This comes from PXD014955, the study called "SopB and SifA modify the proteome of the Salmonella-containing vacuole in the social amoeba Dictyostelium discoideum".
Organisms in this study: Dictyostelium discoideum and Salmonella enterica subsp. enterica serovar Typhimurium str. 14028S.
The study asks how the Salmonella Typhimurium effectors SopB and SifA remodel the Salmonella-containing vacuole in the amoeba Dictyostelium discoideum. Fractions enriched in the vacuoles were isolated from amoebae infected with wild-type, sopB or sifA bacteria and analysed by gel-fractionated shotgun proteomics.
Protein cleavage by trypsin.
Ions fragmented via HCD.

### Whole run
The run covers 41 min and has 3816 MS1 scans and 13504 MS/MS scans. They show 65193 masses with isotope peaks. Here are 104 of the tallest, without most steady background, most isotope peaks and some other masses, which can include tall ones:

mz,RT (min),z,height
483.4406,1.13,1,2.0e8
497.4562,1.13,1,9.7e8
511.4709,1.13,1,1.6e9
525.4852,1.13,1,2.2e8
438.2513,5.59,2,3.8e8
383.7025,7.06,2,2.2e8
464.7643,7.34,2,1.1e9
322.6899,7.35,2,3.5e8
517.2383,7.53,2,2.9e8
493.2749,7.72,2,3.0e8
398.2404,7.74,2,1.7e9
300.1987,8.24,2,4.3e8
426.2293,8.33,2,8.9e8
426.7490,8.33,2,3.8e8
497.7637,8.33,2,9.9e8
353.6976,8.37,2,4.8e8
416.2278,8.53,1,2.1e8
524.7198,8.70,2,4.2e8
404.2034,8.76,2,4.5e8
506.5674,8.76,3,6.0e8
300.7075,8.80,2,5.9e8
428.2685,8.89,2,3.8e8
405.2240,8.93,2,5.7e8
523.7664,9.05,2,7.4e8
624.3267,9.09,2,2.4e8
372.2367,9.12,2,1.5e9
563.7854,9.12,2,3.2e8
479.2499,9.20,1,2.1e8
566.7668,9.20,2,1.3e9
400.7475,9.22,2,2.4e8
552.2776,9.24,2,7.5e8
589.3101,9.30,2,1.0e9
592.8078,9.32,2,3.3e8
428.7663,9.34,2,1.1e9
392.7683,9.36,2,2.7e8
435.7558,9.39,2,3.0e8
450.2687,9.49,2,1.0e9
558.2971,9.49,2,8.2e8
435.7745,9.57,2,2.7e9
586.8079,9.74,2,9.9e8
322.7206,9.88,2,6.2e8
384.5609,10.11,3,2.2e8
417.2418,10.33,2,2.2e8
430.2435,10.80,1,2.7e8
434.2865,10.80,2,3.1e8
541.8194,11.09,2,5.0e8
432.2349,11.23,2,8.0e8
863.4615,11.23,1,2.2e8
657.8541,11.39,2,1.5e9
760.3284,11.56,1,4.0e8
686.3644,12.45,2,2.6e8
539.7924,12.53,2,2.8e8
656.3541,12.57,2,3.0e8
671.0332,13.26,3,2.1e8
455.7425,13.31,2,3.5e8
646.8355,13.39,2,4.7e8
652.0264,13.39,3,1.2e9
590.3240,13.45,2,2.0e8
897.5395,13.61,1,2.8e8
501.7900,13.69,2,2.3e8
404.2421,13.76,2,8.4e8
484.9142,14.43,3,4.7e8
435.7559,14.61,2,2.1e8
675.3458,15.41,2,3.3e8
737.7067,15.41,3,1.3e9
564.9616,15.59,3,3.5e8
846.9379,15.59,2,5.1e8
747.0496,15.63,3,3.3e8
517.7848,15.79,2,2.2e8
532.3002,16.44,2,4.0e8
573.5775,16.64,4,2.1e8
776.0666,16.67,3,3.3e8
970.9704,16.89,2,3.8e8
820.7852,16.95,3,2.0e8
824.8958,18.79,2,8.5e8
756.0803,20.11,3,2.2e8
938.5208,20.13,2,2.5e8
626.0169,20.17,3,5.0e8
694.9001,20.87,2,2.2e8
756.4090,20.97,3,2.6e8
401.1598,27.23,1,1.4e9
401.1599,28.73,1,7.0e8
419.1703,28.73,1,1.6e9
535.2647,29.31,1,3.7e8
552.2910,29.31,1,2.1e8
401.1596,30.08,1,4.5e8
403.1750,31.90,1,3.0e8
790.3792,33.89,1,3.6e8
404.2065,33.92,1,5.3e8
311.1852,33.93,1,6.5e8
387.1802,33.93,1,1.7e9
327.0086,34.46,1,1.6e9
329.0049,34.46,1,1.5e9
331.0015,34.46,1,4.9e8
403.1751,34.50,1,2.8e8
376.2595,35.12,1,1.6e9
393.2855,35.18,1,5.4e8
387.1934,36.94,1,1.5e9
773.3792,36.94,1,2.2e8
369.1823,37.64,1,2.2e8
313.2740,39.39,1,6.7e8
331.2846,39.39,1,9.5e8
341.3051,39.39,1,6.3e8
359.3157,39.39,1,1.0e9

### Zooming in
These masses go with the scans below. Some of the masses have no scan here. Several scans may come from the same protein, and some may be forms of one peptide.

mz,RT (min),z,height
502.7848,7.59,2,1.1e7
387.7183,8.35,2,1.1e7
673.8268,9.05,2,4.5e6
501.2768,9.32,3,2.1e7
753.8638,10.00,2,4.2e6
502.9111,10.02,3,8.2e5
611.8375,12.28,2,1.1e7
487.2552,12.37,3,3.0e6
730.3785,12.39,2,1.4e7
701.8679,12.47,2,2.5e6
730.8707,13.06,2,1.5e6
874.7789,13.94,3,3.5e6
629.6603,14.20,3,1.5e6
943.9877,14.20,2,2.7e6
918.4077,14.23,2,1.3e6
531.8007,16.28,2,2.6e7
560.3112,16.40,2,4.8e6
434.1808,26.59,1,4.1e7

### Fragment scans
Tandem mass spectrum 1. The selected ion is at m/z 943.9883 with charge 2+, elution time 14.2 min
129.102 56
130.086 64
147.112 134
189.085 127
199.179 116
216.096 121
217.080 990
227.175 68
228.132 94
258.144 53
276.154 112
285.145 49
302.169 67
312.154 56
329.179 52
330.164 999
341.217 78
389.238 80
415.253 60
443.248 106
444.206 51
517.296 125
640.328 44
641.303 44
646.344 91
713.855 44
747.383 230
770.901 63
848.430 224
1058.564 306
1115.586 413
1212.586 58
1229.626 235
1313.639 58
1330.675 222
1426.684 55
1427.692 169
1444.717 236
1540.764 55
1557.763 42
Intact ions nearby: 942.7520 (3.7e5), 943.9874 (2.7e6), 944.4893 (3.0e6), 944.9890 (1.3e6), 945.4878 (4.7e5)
Assigned peaks:
147.11: y1 +K
276.15: y2 +E
389.24: y3 +L
517.30: y4 +Q
747.38: y6 +TE
848.43: y7 +T
1058.56: y9 +PL
1115.59: y10 +G
1229.63: y11 +N
1330.68: y12 +T
1444.72: y13 +N
217.08: b2 +SE
330.16: b3 +I
443.25: b4 +I
129.10: y1-H2O
130.09: y1-NH3
258.14: y2-H2O
1313.64: y12-NH3
1427.69: y13-NH3
713.86: y13-H2O^2
1540.76: y14-NH3
312.15: b3-H2O
640.33: b6-H2O
189.09: a2
302.17: a3
415.25: a4
199.18: II-CO internal
216.10: NT internal
227.18: II internal
228.13: IN internal
329.18: INT internal
341.22: IIN internal
Potential peptides: {"SEIINTNGPLTTEQLEK": "high, 99%"}
From: Pyruvate dehydrogenase complex subunit homolog DDB_G0271564, mitochondrial (pdhX, Q86AD5)

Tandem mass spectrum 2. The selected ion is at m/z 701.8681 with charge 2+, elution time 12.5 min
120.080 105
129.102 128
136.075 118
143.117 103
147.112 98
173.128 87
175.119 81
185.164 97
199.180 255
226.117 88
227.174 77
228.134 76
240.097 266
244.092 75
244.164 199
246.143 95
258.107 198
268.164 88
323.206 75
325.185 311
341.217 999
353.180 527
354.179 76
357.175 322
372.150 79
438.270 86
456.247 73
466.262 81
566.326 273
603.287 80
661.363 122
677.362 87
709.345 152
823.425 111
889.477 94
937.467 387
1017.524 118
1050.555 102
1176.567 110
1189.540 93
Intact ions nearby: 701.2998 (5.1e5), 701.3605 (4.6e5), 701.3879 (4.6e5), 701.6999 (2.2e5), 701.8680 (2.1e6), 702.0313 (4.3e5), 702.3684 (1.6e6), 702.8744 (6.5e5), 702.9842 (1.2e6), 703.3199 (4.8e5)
Assigned peaks:
147.11: y1 +K
244.16: y2 +P
341.22: y3 +P
566.33: y5 +PQ
823.43: y7 +EQ
937.47: y8 +N
1050.56: y9 +I
240.10: b2 +(pyro)-QQ
353.18: b3 +I
466.26: b4 +I
709.35: b6 +NE
129.10: y1-H2O
323.21: y3-H2O
677.36: y6-NH3
325.19: a3
438.27: a4
199.18: II-CO internal
226.12: QP internal
227.17: II internal
228.13: IN internal
244.09: NE internal
258.11: EQ internal
357.18: INE internal
372.15: NEQ internal
Potential peptides: {"(pyro)-QQIINEQPQPPK": "high, 99%"}
From: Pyruvate dehydrogenase complex subunit homolog DDB_G0271564, mitochondrial (pdhX, Q86AD5)

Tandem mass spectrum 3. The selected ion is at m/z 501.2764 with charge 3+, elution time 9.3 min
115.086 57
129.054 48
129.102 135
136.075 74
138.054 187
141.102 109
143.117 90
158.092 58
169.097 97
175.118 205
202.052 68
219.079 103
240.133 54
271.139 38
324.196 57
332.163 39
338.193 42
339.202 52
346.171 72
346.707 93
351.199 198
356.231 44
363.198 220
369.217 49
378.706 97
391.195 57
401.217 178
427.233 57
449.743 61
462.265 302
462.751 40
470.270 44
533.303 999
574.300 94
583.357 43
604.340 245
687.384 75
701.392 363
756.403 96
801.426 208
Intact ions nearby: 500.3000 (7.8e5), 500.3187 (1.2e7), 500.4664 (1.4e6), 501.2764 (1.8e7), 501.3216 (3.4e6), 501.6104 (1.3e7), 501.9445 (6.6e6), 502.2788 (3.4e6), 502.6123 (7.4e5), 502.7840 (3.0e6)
Assigned peaks:
687.38: y6
801.43: y7 +N
401.22: y7^2
219.08: b2 +SM
332.16: b3 +L
701.39: b7
351.20: b7^2
129.10: y1-H2O
Potential peptides: {"SMLAKGINPSEARK": "very low, 25%"}
From: Tyrosine-type recombinase/integrase (G0D56_21565, A0A3Y6S658, Salmonella enterica), if the peptide is right

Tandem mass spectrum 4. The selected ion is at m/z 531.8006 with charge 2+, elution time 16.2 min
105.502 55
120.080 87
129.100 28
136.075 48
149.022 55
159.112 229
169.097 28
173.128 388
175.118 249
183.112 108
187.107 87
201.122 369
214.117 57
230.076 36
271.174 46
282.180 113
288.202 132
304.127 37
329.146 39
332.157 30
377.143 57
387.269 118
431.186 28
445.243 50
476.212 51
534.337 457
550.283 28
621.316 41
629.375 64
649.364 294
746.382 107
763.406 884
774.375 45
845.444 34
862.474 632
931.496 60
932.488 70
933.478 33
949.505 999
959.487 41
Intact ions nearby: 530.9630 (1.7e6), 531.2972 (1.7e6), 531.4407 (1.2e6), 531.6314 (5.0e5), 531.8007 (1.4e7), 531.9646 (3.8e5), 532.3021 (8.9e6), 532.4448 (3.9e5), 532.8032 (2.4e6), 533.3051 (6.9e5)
Assigned peaks:
175.12: y1 +R
288.20: y2 +L
387.27: y3 +V
534.34: y4 +F
649.36: y5 +D
763.41: y6 +N
862.47: y7 +V
949.51: y8 +S
201.12: b2 +IS
271.17: y2-NH3
746.38: y6-NH3
845.44: y7-NH3
931.50: y8-H2O
183.11: b2-H2O
282.18: b3-H2O
173.13: a2
159.11: SV-CO internal
169.10: SV-H2O internal
187.11: SV internal
214.12: VN internal
230.08: ND internal
329.15: VND internal
377.14: NDF internal
476.21: VNDF internal
120.08: Imm-F
Potential peptides: {"ISVNDFVLR": "high, 99%"}
From: Pyruvate dehydrogenase complex subunit homolog DDB_G0271564, mitochondrial (pdhX, Q86AD5)

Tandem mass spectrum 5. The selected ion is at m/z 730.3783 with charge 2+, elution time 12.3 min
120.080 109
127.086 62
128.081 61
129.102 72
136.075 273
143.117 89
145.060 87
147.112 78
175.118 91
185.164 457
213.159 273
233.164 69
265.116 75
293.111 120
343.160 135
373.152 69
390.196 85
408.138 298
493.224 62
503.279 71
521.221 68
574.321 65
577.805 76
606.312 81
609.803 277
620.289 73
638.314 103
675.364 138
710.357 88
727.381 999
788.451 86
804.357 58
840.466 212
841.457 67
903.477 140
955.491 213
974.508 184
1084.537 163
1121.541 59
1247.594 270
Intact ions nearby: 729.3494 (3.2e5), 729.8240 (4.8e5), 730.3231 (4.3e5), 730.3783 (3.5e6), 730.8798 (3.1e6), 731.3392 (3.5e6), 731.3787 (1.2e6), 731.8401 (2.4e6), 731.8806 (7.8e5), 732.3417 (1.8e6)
Assigned peaks:
175.12: y1 +R
727.38: y6
840.47: y7 +I
955.49: y8 +D
1084.54: y9 +E
1247.59: y10 +Y
213.16: b2 +VI
620.29: b5 +YED
710.36: y6-NH3
185.16: a2
265.12: YE-CO internal
293.11: YE internal
408.14: YED internal
521.22: IYED internal
136.08: Imm-Y
Potential peptides: {"VIYEDIPNNNIR": "high, 99%"}
From: Pyruvate dehydrogenase complex subunit homolog DDB_G0271564, mitochondrial (pdhX, Q86AD5)

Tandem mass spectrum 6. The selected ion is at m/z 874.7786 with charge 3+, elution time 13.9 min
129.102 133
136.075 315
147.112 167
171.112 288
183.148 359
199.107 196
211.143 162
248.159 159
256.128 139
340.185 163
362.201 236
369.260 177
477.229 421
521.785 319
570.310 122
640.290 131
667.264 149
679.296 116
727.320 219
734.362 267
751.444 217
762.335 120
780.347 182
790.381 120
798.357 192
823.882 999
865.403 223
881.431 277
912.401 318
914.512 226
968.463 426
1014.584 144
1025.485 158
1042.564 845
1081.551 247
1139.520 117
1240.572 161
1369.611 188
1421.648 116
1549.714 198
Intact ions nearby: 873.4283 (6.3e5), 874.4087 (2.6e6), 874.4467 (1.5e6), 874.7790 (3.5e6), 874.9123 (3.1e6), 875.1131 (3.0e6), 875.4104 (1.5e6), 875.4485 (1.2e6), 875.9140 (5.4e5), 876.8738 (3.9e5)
Assigned peaks:
147.11: y1 +K
477.23: y5
640.29: y6 +Y
727.32: y7 +S
798.36: y8 +A
912.40: y9 +N
1025.49: y10 +L
1139.52: y11 +N
1240.57: y12 +T
1369.61: y13 +E
790.38: y15^2 +PI
369.26: b3 +VLR
751.44: b7
914.51: b8 +Y
1042.56: b9 +Q
521.79: b9^2
570.31: b10^2 +P
129.10: y1-H2O
780.35: y8-H2O
183.15: PI-CO internal
211.14: PI internal
340.19: PIE internal
136.08: Imm-Y
Potential peptides: {"VLRPPSTYQPIETNLNASYGSEGK selected as M+1": "high, 99%"}
From: Pyruvate dehydrogenase complex subunit homolog DDB_G0271564, mitochondrial (pdhX, Q86AD5)

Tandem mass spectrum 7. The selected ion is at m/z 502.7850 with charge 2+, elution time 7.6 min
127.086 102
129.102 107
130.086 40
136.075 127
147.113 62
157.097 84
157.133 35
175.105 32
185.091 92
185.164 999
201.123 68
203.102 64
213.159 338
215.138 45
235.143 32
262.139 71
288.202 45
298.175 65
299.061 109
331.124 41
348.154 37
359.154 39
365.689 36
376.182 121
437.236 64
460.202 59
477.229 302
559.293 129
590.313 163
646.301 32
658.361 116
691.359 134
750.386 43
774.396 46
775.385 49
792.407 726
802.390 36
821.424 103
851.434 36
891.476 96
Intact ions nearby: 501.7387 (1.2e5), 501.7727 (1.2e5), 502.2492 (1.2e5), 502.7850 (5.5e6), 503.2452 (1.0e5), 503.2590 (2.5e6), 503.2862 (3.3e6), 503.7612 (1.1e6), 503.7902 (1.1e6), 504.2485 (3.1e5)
Assigned peaks:
147.11: y1 +K
262.14: y2 +D
376.18: y3 +N
477.23: y4 +T
590.31: y5 +I
691.36: y6 +T
792.41: y7 +T
891.48: y8 +V
213.16: b2 +IV
129.10: y1-H2O
130.09: y1-NH3
359.15: y3-NH3
460.20: y4-NH3
774.40: y7-H2O
775.39: y7-NH3
437.24: y8-H2O^2
185.16: a2
175.11: TT-CO internal
185.09: TT-H2O internal
201.12: VT internal
203.10: TT internal
215.14: TI internal
331.12: TND internal
Potential peptides: {"IVTTITNDK": "high, 99%"}
From: Pyruvate dehydrogenase complex subunit homolog DDB_G0271564, mitochondrial (pdhX, Q86AD5)

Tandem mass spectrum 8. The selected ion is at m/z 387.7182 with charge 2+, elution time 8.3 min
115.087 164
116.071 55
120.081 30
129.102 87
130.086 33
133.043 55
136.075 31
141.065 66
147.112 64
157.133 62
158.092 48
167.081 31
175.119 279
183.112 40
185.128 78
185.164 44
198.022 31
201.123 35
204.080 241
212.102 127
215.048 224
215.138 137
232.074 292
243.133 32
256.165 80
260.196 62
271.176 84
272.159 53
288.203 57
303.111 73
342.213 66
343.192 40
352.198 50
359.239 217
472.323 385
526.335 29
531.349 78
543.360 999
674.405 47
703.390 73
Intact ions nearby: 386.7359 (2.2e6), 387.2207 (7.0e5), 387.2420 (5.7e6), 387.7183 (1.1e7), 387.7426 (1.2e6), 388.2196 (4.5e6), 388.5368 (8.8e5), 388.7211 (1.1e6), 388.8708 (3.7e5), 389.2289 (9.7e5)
Assigned peaks:
175.12: y1 +R
288.20: y2 +L
359.24: y3 +A
472.32: y4 +L
543.36: y5 +A
703.39: y6 +C(cam)
352.20: y6^2
232.07: b2 +AC(cam)
303.11: b3 +A
158.09: y1-NH3
271.18: y2-NH3
342.21: y3-NH3
526.34: y5-NH3
204.08: a2
157.13: AL-CO internal
185.13: AL internal
256.17: ALA internal
133.04: Imm-C(cam)
Potential peptides: {"AC(cam)ALALR": "high, 99%"}
From: Pyruvate dehydrogenase complex subunit homolog DDB_G0271564, mitochondrial (pdhX, Q86AD5)

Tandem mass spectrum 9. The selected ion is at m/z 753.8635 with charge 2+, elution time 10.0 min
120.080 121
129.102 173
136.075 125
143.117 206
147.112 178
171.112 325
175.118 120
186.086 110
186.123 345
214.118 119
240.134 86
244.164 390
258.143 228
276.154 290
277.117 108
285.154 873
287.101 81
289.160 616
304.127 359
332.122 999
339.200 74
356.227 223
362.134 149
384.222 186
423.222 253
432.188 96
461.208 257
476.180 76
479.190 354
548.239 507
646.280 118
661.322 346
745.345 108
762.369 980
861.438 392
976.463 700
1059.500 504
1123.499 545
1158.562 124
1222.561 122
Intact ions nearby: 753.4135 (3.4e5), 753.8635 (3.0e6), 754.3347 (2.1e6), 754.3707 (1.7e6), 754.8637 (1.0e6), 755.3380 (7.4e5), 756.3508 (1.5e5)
Assigned peaks:
175.12: y1 +R
289.16: y2 +N
461.21: y4 +GD
548.24: y5 +S
661.32: y6 +L
762.37: y7 +T
861.44: y8 +V
976.46: y9 +D
1123.50: y10 +M(ox)
1222.56: y11 +V
171.11: b2 +VA
285.15: b3 +N
384.22: b4 +V
646.28: b6 +M(ox)D
745.35: b7 +V
1059.50: y10-CH4SO
1158.56: y11-CH4SO
143.12: a2
356.23: a4
186.09: AN internal
186.12: NV-CO internal
214.12: NV internal
240.13: LSG-H2O internal
258.14: LSG internal
362.13: VM(ox)D internal
432.19: ANVM(ox) internal
476.18: NVM(ox)D internal
Potential peptides: {"VANVM(ox)DVTLSGDNR": "high, 99%"}
From: Pyruvate dehydrogenase complex subunit homolog DDB_G0271564, mitochondrial (pdhX, Q86AD5)

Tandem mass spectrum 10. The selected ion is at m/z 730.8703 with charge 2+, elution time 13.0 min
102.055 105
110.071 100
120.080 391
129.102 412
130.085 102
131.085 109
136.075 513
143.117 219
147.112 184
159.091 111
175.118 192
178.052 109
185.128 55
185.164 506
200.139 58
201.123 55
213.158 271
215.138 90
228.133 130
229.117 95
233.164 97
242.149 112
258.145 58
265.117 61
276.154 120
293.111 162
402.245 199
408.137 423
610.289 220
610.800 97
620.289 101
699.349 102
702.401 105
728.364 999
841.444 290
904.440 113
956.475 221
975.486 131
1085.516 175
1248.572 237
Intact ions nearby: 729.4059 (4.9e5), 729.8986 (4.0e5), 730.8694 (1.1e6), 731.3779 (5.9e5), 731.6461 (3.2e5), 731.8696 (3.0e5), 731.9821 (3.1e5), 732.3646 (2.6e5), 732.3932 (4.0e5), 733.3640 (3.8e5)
Compared with scan 5, the neutral mass is about 0.98 Da heavier. Recurring here: that scan's b2, b5 and y1. Moved by the same mass: scan 5's y6 to 728.36, y7 to 841.44, y8 to 956.48, y9 to 1085.52, y10 to 1248.57.
Assigned peaks:
175.12: y1 +R
402.25: y3 +NI
728.36: y6 +PNN(deam)
841.44: y7 +I
956.48: y8 +D
1085.52: y9 +E
1248.57: y10 +Y
213.16: b2 +VI
620.29: b5 +YED
185.16: a2
200.14: NI-CO internal
201.12: DI-CO internal
228.13: NI internal
229.12: DI internal
265.12: YE-CO internal
293.11: YE internal
408.14: YED internal
102.06: Imm-E
136.08: Imm-Y
Potential peptides: {"VIYEDIPNN(deam)NIR": "medium, 75%", "VIYEDIPN(deam)NNIR": "very low, 20%"}
Too few site-determining ions to place the modification firmly.
From: Pyruvate dehydrogenase complex subunit homolog DDB_G0271564, mitochondrial (pdhX, Q86AD5)

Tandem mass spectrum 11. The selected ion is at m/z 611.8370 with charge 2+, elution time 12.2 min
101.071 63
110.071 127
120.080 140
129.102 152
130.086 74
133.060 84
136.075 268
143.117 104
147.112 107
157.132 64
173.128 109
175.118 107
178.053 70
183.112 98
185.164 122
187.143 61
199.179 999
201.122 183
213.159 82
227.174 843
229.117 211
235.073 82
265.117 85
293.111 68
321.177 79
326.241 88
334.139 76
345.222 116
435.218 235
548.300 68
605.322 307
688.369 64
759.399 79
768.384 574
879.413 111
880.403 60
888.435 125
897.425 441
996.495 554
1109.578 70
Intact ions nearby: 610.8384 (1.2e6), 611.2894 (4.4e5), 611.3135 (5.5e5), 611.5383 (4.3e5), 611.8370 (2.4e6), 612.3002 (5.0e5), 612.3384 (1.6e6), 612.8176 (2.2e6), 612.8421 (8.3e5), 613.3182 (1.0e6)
Assigned peaks:
147.11: y1 +K
321.18: y3 +SS
435.22: y4 +N
548.30: y5 +I
605.32: y6 +G
768.38: y7 +Y
897.43: y8 +E
996.50: y9 +V
1109.58: y10 +L
227.17: b2 +LL
326.24: b3 +V
129.10: y1-H2O
130.09: y1-NH3
879.41: y8-H2O
880.40: y8-NH3
199.18: a2
185.16: LV-CO internal
201.12: VE-CO internal
213.16: LV internal
229.12: VE internal
265.12: EY-CO internal
293.11: EY internal
136.08: Imm-Y
Potential peptides: {"LLVEYGINSSK": "high, 99%"}
From: Pyruvate dehydrogenase complex subunit homolog DDB_G0271564, mitochondrial (pdhX, Q86AD5)

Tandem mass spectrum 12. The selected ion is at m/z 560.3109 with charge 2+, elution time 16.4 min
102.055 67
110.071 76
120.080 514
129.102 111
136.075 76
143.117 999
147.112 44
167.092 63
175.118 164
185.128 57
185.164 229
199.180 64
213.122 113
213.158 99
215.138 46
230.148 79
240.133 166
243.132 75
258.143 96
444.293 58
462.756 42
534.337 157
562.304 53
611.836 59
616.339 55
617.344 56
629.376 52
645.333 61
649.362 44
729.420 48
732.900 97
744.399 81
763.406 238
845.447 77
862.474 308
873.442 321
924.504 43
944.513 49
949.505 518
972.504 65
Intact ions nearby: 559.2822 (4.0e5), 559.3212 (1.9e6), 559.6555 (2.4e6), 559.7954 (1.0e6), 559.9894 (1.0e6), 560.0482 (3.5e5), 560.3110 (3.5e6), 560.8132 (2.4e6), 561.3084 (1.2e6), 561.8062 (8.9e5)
Against scan 4, this peptide measures about 57.02 Da heavier. The peaks in common include scan 4's y1, y4, y5, y6, y7 and y8. Shifted by that mass: that scan's b2 to 258.14.
Assigned peaks:
175.12: y1 +R
534.34: y4 +FVL
649.36: y5 +D
763.41: y6 +N
862.47: y7 +V
949.51: y8 +S
258.14: b2 +(cam)-IS
845.45: y7-NH3
240.13: b2-H2O
143.12: a1
230.15: a2
185.16: VL-CO internal
213.16: VL internal
120.08: Imm-F
Potential peptides: {"(cam)-ISVNDFVLR": "fairly high, 85%"}
From: Pyruvate dehydrogenase complex subunit homolog DDB_G0271564, mitochondrial (pdhX, Q86AD5)

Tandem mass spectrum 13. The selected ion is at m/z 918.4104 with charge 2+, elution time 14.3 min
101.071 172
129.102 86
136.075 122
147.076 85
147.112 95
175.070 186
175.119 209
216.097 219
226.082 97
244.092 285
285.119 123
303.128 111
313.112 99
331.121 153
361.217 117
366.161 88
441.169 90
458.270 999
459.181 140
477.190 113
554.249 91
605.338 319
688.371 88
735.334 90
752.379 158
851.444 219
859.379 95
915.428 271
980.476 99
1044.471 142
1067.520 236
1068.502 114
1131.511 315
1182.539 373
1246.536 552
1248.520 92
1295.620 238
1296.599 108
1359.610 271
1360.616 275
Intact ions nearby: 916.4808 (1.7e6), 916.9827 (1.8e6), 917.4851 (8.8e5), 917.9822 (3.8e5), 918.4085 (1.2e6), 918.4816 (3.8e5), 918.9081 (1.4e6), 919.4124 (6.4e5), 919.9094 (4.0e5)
Assigned peaks:
175.12: y1 +R
361.22: y3 +SV
458.27: y4 +P
605.34: y5 +F
752.38: y6 +M(ox)
915.43: y7 +Y
1044.47: y8 +E
1131.51: y9 +S
1246.54: y10 +D
1359.61: y11 +L
175.07: b2 +SS
477.19: b5 +SSQ
688.37: y6-CH4SO
980.48: y8-CH4SO
1182.54: y10-CH4SO
1295.62: y11-CH4SO
735.33: y12-H2O^2
244.09: b3-H2O
331.12: b4-H2O
459.18: b5-H2O
147.08: a2
216.10: SQ internal
285.12: SSQ-H2O internal
303.13: SSQ internal
101.07: Imm-Q
136.08: Imm-Y
1360.62: y11 M+1
Potential peptides: {"SSSSQLDSEYM(ox)FPSVR": "high, 99%"}
From: Pyruvate dehydrogenase complex subunit homolog DDB_G0271564, mitochondrial (pdhX, Q86AD5)

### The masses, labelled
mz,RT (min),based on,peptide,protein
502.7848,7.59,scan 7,IVTTITNDK,pdhX
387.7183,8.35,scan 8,AC(cam)ALALR,pdhX
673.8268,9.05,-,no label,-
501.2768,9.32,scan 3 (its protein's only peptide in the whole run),SMLAKGINPSEARK (only a guess),"Tyrosine-type recombinase/integrase (A0A3Y6S658), if the peptide is right (rests on one peptide)"
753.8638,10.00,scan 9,VANVM(ox)DVTLSGDNR,pdhX
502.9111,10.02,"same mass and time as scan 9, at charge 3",VANVM(ox)DVTLSGDNR,pdhX
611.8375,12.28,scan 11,LLVEYGINSSK,pdhX
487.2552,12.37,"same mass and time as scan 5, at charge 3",VIYEDIPNNNIR,pdhX
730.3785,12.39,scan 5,VIYEDIPNNNIR,pdhX
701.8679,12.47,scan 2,(pyro)-QQIINEQPQPPK,pdhX
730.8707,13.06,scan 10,VIYEDIPNN(deam)NIR (site uncertain),pdhX
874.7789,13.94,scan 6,VLRPPSTYQPIETNLNASYGSEGK selected as M+1,pdhX
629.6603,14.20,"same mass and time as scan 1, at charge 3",SEIINTNGPLTTEQLEK,pdhX
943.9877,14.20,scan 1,SEIINTNGPLTTEQLEK,pdhX
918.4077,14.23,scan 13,SSSSQLDSEYM(ox)FPSVR,pdhX
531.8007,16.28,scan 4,ISVNDFVLR,pdhX
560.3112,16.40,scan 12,(cam)-ISVNDFVLR,pdhX
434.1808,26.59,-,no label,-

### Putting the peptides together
- Scans 1, 2, 4, 5, 6, 7, 8, 9, 10, 11, 12 and 13: 10 peptides of Pyruvate dehydrogenase complex subunit homolog DDB_G0271564, mitochondrial (pdhX, Q86AD5). These scans cover residues 20-35, 37-47, 114-122, 127-138, 179-194, 303-343, 357-368 and 374-387 of its 413 residues.